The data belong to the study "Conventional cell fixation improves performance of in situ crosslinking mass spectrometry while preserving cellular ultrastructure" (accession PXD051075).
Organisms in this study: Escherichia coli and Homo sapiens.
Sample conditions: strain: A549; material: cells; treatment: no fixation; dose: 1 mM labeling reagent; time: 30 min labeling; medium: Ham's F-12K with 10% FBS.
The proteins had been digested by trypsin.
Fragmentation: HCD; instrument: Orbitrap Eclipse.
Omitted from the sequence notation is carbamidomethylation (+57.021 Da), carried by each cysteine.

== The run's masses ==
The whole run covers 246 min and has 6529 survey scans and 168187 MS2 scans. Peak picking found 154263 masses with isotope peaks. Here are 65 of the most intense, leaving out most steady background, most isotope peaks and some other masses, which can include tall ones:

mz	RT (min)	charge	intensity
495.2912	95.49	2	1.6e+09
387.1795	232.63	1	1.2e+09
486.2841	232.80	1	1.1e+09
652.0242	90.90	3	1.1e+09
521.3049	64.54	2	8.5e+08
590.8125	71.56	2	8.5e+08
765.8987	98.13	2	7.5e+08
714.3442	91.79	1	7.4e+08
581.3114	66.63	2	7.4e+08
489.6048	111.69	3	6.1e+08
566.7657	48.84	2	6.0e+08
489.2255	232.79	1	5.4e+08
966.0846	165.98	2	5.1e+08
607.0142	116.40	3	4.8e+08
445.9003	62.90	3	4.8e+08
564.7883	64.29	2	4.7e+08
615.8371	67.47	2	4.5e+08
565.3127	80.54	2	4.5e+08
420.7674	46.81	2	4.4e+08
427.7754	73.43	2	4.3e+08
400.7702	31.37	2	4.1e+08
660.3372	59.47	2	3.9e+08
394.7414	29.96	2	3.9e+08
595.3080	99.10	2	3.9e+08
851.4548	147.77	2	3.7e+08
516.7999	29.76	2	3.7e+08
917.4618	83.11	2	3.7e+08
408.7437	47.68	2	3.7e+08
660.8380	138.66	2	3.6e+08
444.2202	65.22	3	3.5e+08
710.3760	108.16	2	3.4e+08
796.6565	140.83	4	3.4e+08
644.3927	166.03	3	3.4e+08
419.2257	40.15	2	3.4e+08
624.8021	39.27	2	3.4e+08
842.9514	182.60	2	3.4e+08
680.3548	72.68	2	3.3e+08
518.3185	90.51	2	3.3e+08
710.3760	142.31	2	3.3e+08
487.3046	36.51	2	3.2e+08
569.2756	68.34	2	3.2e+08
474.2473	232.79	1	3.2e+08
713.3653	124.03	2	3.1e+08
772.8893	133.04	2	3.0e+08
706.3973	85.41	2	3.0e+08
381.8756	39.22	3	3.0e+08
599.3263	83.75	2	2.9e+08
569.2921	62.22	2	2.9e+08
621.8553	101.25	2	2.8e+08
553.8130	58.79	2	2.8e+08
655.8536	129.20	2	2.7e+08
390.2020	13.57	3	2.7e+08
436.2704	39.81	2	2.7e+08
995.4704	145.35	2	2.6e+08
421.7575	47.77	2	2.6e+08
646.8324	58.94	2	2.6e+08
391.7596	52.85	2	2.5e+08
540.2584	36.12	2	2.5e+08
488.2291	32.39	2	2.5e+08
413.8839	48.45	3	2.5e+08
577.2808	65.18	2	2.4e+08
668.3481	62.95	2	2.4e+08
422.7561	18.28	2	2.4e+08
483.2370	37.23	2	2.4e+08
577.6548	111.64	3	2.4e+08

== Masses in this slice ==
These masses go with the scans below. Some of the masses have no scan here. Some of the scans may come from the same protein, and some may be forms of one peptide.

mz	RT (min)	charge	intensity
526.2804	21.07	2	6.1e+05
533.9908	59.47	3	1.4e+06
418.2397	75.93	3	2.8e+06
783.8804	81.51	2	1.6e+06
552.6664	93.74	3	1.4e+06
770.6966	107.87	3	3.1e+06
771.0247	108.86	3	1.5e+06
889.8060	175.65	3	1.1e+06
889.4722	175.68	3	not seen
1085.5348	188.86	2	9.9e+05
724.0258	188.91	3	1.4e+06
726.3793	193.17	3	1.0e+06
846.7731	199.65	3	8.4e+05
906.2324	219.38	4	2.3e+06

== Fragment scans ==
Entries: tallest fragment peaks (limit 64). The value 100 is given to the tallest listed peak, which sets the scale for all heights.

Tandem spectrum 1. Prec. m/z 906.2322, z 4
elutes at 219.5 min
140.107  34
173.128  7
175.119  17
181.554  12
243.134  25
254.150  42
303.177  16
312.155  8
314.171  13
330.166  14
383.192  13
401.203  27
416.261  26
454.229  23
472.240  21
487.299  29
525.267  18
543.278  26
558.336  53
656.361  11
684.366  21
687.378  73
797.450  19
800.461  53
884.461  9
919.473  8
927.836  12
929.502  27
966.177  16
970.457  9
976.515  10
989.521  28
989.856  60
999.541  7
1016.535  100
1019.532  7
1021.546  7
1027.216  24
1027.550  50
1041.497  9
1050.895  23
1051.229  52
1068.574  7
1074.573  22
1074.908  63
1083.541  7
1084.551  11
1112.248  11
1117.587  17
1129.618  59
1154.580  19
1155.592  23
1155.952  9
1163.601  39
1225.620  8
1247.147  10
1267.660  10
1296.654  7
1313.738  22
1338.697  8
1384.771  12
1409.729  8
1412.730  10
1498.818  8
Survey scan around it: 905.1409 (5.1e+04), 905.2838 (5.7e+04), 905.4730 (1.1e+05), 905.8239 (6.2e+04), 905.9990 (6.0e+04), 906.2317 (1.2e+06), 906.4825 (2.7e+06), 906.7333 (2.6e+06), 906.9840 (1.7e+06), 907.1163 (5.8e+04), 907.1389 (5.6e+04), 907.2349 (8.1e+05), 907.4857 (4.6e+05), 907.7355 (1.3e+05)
Fragment matches: 175.12 = y(1), 684.37 = y(6)-NH3, 800.46 = y(7), 1027.55 = y(10)-H2O
Possible peptides:
#1 ALAEGQQRGGQLQEQLTQQLSQALSSAVAGRLER 0.60
Source protein: Enhancer of mRNA-decapping protein 4 (EDC4, Q6P2E9), if the peptide is right

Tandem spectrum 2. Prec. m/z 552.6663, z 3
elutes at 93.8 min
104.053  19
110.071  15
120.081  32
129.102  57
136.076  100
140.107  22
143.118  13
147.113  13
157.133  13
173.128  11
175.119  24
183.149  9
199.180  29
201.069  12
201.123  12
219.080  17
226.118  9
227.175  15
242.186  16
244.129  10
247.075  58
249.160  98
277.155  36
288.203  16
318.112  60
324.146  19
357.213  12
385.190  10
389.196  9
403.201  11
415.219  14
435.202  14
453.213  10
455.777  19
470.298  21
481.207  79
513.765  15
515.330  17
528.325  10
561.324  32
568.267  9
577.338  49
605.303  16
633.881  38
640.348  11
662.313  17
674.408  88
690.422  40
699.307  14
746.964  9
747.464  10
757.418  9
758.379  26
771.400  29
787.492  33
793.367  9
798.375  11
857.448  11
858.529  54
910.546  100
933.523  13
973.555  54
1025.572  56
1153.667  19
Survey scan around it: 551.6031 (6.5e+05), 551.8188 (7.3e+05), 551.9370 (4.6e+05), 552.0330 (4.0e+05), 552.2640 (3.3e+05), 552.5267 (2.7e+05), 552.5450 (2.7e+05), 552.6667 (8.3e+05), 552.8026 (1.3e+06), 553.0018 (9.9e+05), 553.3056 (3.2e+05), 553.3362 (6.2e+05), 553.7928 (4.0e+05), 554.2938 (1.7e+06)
Fragment matches: 136.08 = imm Y, 175.12 = y(1), 249.16 = a(2), 277.16 = b(2), 288.20 = y(2), 357.21 = internal LKD, 455.78 = y(7)++, 470.30 = internal ILKD, 515.33 = y(4), 577.34 = y(9)++, 633.88 = y(10)++, 690.42 = y(11)++, 746.96 = y(12)++, 747.46 = y(12)++ 13C, 910.55 = y(7), 1025.57 = y(8), 1153.67 = y(9)
Possible peptides:
#1 YLILKDPNK(prop)QVIR 0.70
Source protein: Eukaryotic translation initiation factor 3 subunit D (EIF3D, O15371), if the peptide is right

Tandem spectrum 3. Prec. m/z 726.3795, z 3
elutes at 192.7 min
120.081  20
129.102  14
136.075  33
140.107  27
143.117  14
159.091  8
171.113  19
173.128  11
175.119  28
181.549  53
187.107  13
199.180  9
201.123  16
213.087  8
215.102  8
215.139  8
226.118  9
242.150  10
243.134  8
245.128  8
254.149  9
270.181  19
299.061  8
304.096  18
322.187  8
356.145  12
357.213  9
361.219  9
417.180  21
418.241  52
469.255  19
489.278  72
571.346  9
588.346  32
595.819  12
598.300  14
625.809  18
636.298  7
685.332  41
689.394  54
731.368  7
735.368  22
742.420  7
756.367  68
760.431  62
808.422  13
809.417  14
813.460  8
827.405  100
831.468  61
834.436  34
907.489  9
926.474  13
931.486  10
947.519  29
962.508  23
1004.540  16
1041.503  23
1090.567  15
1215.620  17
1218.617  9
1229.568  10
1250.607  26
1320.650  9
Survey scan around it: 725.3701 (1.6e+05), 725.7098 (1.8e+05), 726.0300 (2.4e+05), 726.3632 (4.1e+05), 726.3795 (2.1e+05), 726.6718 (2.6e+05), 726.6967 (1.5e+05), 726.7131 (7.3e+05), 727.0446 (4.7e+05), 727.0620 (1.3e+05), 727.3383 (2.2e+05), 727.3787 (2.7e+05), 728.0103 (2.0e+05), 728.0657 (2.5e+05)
Fragment matches: 143.12 = a(2), 171.11 = b(2), 175.12 = y(1), 270.18 = b(3), 357.21 = b(4), 361.22 = y(3), 418.24 = y(4), 489.28 = y(5), 571.35 = b(6), 588.35 = y(6), 689.39 = y(7), 742.42 = y(8)-H2O, 760.43 = y(8), 813.46 = y(9)-H2O, 831.47 = y(9), 962.51 = y(10), 1090.57 = y(11), 1215.62 = b(12), 1320.65 = y(13)
Possible peptides:
#1 GLVSTLQSATEQMAATVAGSVR 0.99
Source protein: Enhancer of mRNA-decapping protein 4 (EDC4, Q6P2E9)
Probably co-isolated: AGYTDKVVIGMDVAASEFFR (3+, m/z 726.03): 322.19 = y(2), 469.26 = y(3), 598.30 = y(4), 636.30 = b(6), 685.33 = y(5), 735.37 = b(7), 756.37 = y(6), 827.41 = y(7), 834.44 = b(8), 926.47 = y(8), 947.52 = b(9), 1004.54 = b(10), 1041.50 = y(9), 1229.57 = y(11), 1250.61 = b(12)

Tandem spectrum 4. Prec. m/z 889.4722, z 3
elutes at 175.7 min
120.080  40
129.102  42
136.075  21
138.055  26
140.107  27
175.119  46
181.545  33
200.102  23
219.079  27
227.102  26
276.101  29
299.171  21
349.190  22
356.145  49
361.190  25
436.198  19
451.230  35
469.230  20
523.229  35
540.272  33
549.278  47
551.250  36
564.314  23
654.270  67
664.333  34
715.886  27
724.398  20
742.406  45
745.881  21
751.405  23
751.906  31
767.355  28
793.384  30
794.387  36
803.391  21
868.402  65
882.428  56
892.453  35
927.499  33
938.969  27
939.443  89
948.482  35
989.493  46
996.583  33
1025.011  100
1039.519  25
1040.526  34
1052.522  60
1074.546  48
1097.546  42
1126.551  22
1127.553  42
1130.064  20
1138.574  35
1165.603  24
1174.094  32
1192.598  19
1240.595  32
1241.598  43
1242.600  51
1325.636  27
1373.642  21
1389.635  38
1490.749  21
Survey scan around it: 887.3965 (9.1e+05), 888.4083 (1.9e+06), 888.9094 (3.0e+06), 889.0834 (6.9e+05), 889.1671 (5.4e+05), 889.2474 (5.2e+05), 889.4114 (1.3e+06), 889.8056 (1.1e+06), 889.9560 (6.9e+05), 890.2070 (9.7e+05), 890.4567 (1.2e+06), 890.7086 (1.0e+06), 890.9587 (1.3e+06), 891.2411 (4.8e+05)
Fragment matches: 120.08 = imm F, 175.12 = y(1), 361.19 = internal NVF, 436.20 = y(3), 523.23 = y(4), 654.27 = y(5), 715.89 = b(13)++, 742.41 = b(14)-H2O++, 751.41 = b(14)++, 751.91 = b(14)++ 13C, 767.36 = y(6), 868.40 = y(7), 939.44 = y(8), 996.58 = b(9), 1052.52 = y(9), 1165.60 = y(10)
Possible peptides:
#1 KLAK(prop)TQGNVFATDAILATLMSCTR 0.25
Source protein: Eukaryotic translation initiation factor 3 subunit D (EIF3D, O15371), if the peptide is right

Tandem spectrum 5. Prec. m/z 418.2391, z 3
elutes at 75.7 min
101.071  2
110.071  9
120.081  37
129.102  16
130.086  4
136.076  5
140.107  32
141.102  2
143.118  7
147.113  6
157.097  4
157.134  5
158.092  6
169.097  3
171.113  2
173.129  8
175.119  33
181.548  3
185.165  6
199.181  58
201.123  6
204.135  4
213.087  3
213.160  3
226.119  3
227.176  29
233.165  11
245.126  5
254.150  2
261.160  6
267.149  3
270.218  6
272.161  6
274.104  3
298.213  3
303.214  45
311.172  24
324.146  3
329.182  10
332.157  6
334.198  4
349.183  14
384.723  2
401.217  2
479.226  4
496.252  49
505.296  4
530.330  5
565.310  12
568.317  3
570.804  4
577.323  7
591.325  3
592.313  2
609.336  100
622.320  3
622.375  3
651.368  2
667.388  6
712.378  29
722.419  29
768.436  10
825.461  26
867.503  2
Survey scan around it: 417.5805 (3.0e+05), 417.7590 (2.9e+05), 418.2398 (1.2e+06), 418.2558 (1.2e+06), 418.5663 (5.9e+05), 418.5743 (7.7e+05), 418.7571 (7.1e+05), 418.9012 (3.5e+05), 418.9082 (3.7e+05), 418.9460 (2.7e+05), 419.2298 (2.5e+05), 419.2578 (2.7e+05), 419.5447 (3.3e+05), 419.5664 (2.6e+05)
Fragment matches: 120.08 = imm F, 129.10 = a(2), 157.10 = b(2), 158.09 = y(1)-NH3, 175.12 = y(1), 226.12 = b(3)-H2O, 303.21 = y(2), 311.17 = internal GSK(prop)-H2O, 329.18 = internal GSK(prop), 401.22 = y(3)-NH3, 505.30 = y(7)++, 565.31 = y(4), 568.32 = y(9)-H2O++, 577.32 = y(9)++, 712.38 = y(5), 825.46 = y(6)
Possible peptides:
#1 VGSK(prop)LFFDKR 0.90
Source protein: Eukaryotic translation initiation factor 3 subunit D (EIF3D, O15371)

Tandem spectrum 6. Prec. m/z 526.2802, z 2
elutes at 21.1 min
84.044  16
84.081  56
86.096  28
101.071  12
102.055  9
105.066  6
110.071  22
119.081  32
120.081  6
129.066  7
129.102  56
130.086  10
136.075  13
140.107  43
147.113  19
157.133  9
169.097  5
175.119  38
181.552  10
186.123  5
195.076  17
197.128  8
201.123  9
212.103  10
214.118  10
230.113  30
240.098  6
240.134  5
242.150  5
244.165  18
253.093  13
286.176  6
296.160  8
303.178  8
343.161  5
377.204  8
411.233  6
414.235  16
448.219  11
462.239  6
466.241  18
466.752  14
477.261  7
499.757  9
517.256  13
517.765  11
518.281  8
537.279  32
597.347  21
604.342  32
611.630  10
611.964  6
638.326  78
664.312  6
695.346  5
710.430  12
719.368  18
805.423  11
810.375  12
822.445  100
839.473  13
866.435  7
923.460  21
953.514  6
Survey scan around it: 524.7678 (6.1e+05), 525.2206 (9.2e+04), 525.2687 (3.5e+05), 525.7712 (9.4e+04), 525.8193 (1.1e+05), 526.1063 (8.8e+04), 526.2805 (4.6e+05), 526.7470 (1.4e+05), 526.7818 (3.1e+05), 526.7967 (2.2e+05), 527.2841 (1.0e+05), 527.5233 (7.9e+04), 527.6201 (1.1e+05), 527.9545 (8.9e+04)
Fragment matches: 84.04 = imm Q-NH3, 101.07 = imm Q, 136.08 = imm Y, 175.12 = y(1), 212.10 = b(2)-H2O, 230.11 = b(2), 303.18 = y(2), 414.24 = b(3), 466.24 = y(3), 466.75 = y(7)-H2O++, 517.77 = p-NH3++, 537.28 = y(4), 638.33 = y(5), 805.42 = y(6)-NH3, 822.45 = y(6)
Possible peptides:
#1 TQK(prop)TAYQR 0.90
Source protein: Eukaryotic translation initiation factor 3 subunit D (EIF3D, O15371)

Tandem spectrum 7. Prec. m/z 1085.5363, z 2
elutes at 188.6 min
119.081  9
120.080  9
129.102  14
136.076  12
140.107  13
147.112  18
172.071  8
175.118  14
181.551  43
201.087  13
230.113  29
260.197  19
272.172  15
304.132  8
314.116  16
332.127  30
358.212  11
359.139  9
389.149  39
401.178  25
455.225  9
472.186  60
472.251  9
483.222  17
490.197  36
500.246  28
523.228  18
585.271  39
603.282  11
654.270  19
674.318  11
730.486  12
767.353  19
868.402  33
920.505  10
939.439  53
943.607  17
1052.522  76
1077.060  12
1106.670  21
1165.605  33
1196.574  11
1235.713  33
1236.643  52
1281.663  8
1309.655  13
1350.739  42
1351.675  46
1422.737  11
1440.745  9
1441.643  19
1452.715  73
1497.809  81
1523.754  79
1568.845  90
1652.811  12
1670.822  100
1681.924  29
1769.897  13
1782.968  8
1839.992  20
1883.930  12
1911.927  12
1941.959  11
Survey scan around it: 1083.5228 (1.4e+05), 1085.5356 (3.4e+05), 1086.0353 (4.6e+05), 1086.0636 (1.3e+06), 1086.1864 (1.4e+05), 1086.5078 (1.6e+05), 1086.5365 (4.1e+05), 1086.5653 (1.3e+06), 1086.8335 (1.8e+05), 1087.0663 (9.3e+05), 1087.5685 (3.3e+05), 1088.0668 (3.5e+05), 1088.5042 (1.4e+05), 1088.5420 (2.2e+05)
Fragment matches: 120.08 = imm F, 172.07 = internal GN, 175.12 = y(1), 230.11 = b(2), 401.18 = b(4), 472.25 = a(5), 483.22 = b(5)-NH3, 500.25 = b(5), 523.23 = y(4), 654.27 = y(5), 767.35 = y(6), 868.40 = y(7), 939.44 = y(8), 1052.52 = y(9), 1165.61 = y(10), 1236.64 = y(11), 1351.68 = y(12), 1452.72 = y(13), 1523.75 = y(14), 1652.81 = y(15)-H2O, 1670.82 = y(15), 1769.90 = y(16), 1883.93 = y(17)
Possible peptides:
#1 TQGNVFATDAILATLMSCTR 0.99
Source protein: Eukaryotic translation initiation factor 3 subunit D (EIF3D, O15371)

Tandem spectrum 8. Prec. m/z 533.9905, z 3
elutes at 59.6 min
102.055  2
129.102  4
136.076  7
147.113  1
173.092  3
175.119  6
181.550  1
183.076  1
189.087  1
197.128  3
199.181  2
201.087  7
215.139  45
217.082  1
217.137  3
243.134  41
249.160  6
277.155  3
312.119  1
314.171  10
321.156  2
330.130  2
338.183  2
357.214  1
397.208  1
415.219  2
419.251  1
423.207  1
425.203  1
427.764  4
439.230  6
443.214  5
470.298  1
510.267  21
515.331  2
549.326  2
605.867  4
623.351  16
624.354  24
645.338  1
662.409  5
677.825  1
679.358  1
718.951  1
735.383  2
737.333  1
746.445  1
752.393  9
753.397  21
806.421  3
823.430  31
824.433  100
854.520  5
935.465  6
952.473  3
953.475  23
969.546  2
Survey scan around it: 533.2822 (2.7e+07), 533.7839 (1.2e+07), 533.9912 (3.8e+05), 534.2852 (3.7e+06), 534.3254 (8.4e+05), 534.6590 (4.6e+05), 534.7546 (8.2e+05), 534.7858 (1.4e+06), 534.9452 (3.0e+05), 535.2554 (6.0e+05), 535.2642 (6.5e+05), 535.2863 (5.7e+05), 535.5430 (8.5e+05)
Fragment matches: 136.08 = imm Y, 175.12 = y(1), 249.16 = a(2), 277.16 = b(2), 419.25 = y(7)-NH3++, 427.76 = y(7)++, 515.33 = y(4), 549.33 = y(9)++, 605.87 = y(10)++, 662.41 = y(11)++, 718.95 = y(12)++, 746.45 = b(6), 854.52 = y(7), 969.55 = y(8)
Possible peptides:
#1 YLILKDPNKQVIR 0.90
Source protein: Eukaryotic translation initiation factor 3 subunit D (EIF3D, O15371)
Probably co-isolated: LEAEIATYR (2+, m/z 533.28): 243.13 = b(2), 314.17 = b(3), 338.18 = y(2), 439.23 = y(3), 443.21 = b(4), 510.27 = y(4), 623.35 = y(5), 752.39 = y(6), 823.43 = y(7), 952.47 = y(8)

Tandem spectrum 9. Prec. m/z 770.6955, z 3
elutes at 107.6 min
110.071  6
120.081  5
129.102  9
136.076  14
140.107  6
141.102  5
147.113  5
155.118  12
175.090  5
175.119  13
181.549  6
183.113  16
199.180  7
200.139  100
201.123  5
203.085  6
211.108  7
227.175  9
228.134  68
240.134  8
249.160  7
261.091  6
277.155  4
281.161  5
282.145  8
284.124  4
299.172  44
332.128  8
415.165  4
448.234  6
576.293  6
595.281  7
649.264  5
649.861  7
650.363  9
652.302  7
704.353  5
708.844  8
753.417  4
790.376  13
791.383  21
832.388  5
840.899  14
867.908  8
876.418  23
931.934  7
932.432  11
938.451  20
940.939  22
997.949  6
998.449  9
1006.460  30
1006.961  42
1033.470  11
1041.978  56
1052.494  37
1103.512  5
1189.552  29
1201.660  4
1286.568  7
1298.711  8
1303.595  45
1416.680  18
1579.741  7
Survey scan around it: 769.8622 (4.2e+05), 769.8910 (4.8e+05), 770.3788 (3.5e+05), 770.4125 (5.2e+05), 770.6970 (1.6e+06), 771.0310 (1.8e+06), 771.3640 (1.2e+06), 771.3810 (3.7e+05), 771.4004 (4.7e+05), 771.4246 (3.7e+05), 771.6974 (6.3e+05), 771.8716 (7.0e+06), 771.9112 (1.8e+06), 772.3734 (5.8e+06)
Fragment matches: 110.07 = imm H, 120.08 = imm F, 136.08 = imm Y, 175.09 = internal AM-CO, 175.12 = y(1), 200.14 = a(2), 203.09 = internal AM, 211.11 = b(2)-NH3, 228.13 = b(2), 249.16 = internal YI-CO, 261.09 = internal ME, 277.16 = internal YI, 281.16 = b(3)-H2O, 282.15 = b(3)-NH3, 299.17 = b(3), 332.13 = internal AME, 448.23 = y(3), 576.29 = y(4), 595.28 = y(9)++, 652.30 = y(10)++, 704.35 = y(5), 708.84 = y(11)++, 790.38 = y(12)++, 791.38 = y(6), 832.39 = y(13)-NH3++, 840.90 = y(13)++, 876.42 = y(14)++, 931.93 = b(16)++, 932.43 = y(15)-NH3++, 938.45 = y(7), 940.94 = y(15)++, 997.95 = y(16)-NH3++, 998.45 = y(16)-NH3++ 13C, 1006.46 = y(16)++, 1006.96 = y(16)++ 13C, 1033.47 = y(17)-NH3++, 1041.98 = y(17)++, 1052.49 = y(8), 1103.51 = b(10)-H2O, 1189.55 = y(9), 1286.57 = y(10)-NH3, 1303.60 = y(10), 1416.68 = y(11), 1579.74 = y(12)
Possible peptides:
#1 NLAMEATYINHNFSQQCLR 0.99
Source protein: Eukaryotic translation initiation factor 3 subunit D (EIF3D, O15371)

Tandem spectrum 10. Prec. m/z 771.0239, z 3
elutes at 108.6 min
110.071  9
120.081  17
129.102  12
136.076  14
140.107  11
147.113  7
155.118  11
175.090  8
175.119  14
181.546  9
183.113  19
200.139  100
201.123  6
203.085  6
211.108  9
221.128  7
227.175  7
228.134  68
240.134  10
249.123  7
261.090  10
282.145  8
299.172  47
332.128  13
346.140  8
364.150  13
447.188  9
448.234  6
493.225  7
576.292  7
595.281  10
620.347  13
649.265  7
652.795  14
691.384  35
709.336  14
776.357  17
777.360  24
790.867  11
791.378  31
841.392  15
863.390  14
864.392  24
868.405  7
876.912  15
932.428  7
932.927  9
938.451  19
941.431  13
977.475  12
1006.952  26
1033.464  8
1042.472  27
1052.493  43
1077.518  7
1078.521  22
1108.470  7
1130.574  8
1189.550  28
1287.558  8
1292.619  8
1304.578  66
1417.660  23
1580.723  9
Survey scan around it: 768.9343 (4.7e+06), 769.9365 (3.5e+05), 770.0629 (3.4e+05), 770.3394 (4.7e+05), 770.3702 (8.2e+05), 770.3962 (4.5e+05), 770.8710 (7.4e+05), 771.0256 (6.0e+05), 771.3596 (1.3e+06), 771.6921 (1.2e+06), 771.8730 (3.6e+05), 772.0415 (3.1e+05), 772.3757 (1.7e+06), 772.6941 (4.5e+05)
Compared with scan 9, this peptide measures about 0.99 Da heavier. Recurring here: that scan's y(1), y(3), y(4), y(6), y(7), y(8), y(9) and y(9)++. Moved by the same mass, divided by the ion's charge: that scan's b(16)++ to 932.43, y(10) to 1304.58, y(10)++ to 652.80, y(11) to 1417.66, y(11)++ to 709.34.
Fragment matches: 110.07 = imm H, 120.08 = imm F, 136.08 = imm Y, 175.09 = internal AM-CO, 175.12 = y(1), 200.14 = a(2), 203.09 = internal AM, 211.11 = b(2)-NH3, 228.13 = b(2), 261.09 = internal ME, 282.15 = b(3)-NH3, 299.17 = b(3), 332.13 = internal AME, 448.23 = y(3), 576.29 = y(4), 595.28 = y(9)++, 652.80 = y(10)++, 709.34 = y(11)++, 790.87 = y(12)++, 791.38 = y(6), 841.39 = y(13)++, 876.91 = y(14)++, 932.43 = b(16)++, 932.93 = y(15)-NH3++, 938.45 = y(7), 941.43 = y(15)++, 1006.95 = y(16)++, 1033.46 = y(17)-H2O++, 1042.47 = y(17)++, 1052.49 = y(8), 1189.55 = y(9), 1287.56 = y(10)-NH3, 1304.58 = y(10), 1417.66 = y(11), 1580.72 = y(12)
Possible peptides:
#1 NLAMEATYIN(deam)HNFSQQCLR 0.99
Source protein: Eukaryotic translation initiation factor 3 subunit D (EIF3D, O15371)

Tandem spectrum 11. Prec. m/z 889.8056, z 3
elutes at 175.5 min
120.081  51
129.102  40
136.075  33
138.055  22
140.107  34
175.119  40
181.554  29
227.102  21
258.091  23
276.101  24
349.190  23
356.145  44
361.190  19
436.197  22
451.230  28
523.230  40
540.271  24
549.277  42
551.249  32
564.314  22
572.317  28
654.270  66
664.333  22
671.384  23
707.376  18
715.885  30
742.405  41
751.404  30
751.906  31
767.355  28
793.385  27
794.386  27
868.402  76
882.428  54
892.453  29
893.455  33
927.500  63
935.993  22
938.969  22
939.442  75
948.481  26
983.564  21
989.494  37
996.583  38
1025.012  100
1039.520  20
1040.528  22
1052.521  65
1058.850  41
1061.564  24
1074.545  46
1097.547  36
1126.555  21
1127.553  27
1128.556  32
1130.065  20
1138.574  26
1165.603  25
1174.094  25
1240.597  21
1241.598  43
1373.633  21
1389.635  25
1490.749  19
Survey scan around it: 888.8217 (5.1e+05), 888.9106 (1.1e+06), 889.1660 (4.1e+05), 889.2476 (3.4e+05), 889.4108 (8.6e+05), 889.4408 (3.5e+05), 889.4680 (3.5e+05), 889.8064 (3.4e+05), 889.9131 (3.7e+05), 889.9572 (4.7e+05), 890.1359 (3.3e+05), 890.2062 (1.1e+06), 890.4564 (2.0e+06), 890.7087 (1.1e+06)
Fragment matches: 120.08 = imm F, 175.12 = y(1), 361.19 = internal NVF, 436.20 = y(3), 523.23 = y(4), 654.27 = y(5), 707.38 = b(13)-NH3++, 715.89 = b(13)++, 742.41 = b(14)-H2O++, 751.40 = b(14)++, 751.91 = b(14)++ 13C, 767.36 = y(6), 868.40 = y(7), 939.44 = y(8), 996.58 = b(9), 1052.52 = y(9), 1165.60 = y(10)
Possible peptides:
#1 KLAK(prop)TQGNVFATDAILATLMSCTR selected as M+1 0.35
Source protein: Eukaryotic translation initiation factor 3 subunit D (EIF3D, O15371), if the peptide is right

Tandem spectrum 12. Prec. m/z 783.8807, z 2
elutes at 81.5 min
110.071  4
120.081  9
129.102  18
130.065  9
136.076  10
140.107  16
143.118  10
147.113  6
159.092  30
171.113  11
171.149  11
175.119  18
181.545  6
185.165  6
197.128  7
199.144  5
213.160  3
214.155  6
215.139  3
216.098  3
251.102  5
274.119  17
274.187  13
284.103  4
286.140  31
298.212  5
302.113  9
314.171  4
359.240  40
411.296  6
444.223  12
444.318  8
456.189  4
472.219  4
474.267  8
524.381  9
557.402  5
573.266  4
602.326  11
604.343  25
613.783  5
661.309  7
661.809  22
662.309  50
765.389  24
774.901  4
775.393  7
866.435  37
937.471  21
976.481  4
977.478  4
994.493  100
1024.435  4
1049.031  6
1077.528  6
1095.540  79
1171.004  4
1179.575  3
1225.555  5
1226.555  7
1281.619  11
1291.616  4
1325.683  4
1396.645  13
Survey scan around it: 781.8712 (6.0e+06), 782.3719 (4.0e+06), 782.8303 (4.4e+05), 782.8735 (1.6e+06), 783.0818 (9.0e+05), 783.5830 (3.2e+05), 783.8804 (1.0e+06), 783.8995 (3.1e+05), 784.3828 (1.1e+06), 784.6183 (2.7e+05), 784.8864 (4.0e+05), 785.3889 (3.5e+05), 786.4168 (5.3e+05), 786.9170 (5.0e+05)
Fragment matches: 136.08 = imm Y, 143.12 = a(2), 159.09 = imm W, 171.11 = b(2), 175.12 = y(1), 274.12 = internal DW-CO, 286.14 = b(3), 302.11 = internal DW, 359.24 = y(2), 444.22 = a(4), 472.22 = b(4), 474.27 = y(3), 573.27 = b(5), 602.33 = y(4), 765.39 = y(5), 866.44 = y(6), 937.47 = y(7), 976.48 = y(8)-H2O, 977.48 = y(8)-H2O 13C, 994.49 = y(8), 1077.53 = y(9)-H2O, 1095.54 = y(9), 1281.62 = y(10), 1396.65 = y(11)
Possible peptides:
#1 VADWTGATYQDK(prop)R 0.90
Source protein: Eukaryotic translation initiation factor 3 subunit D (EIF3D, O15371)

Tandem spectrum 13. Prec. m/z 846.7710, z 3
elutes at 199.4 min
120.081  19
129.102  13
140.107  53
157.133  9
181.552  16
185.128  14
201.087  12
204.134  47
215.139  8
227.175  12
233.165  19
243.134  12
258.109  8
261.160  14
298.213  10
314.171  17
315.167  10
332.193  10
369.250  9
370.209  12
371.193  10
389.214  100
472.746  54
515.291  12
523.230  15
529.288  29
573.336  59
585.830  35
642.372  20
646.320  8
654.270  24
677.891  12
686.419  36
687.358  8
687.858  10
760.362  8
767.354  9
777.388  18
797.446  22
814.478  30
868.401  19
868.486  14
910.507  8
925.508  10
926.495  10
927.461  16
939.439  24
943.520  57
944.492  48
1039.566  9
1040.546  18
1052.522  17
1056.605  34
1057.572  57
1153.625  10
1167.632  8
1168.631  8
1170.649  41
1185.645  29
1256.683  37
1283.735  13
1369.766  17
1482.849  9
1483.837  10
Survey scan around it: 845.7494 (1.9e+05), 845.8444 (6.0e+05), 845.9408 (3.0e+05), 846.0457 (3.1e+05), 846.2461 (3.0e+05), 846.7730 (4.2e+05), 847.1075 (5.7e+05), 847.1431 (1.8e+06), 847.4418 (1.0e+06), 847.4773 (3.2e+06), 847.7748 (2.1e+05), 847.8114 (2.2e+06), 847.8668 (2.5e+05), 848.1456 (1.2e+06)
Fragment matches: 120.08 = imm F, 157.13 = a(2), 185.13 = b(2), 369.25 = b(3), 523.23 = y(4), 654.27 = y(5), 687.36 = b(13)++, 687.86 = b(13)++ 13C, 767.35 = y(6), 868.40 = y(7), 868.49 = b(8), 939.44 = y(8), 1052.52 = y(9)
Possible peptides:
#1 LAK(prop)TQGNVFATDAILATLMSCTR 0.40
Source protein: Eukaryotic translation initiation factor 3 subunit D (EIF3D, O15371), if the peptide is right

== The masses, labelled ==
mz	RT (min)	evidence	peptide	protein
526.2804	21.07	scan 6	TQK(prop)TAYQR	EIF3D
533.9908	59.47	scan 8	YLILKDPNKQVIR	EIF3D
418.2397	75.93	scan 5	VGSK(prop)LFFDKR	EIF3D
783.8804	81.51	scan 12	VADWTGATYQDK(prop)R	EIF3D
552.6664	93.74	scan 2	YLILKDPNK(prop)QVIR (uncertain)	EIF3D, if the peptide is right
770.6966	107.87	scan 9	NLAMEATYINHNFSQQCLR	EIF3D
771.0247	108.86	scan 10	NLAMEATYIN(deam)HNFSQQCLR	EIF3D
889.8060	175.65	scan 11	KLAK(prop)TQGNVFATDAILATLMSCTR selected as M+1 (only a guess)	EIF3D, if the peptide is right
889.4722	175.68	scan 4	KLAK(prop)TQGNVFATDAILATLMSCTR (only a guess)	EIF3D, if the peptide is right
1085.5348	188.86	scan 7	TQGNVFATDAILATLMSCTR	EIF3D
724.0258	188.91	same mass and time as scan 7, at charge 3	TQGNVFATDAILATLMSCTR	EIF3D
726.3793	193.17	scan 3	GLVSTLQSATEQMAATVAGSVR	EDC4
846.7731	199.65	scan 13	LAK(prop)TQGNVFATDAILATLMSCTR (only a guess)	EIF3D, if the peptide is right
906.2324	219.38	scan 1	ALAEGQQRGGQLQEQLTQQLSQALSSAVAGRLER (uncertain)	EDC4, if the peptide is right

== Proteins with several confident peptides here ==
- Scans 5, 6, 7, 8, 9, 10 and 12: 6 peptides of Eukaryotic translation initiation factor 3 subunit D (EIF3D, O15371). These scans cover residues 42-54, 88-95, 241-260, 272-281, 311-329 and 506-518 of its 548 residues. Scans 2, 4, 11 and 13 may belong here too.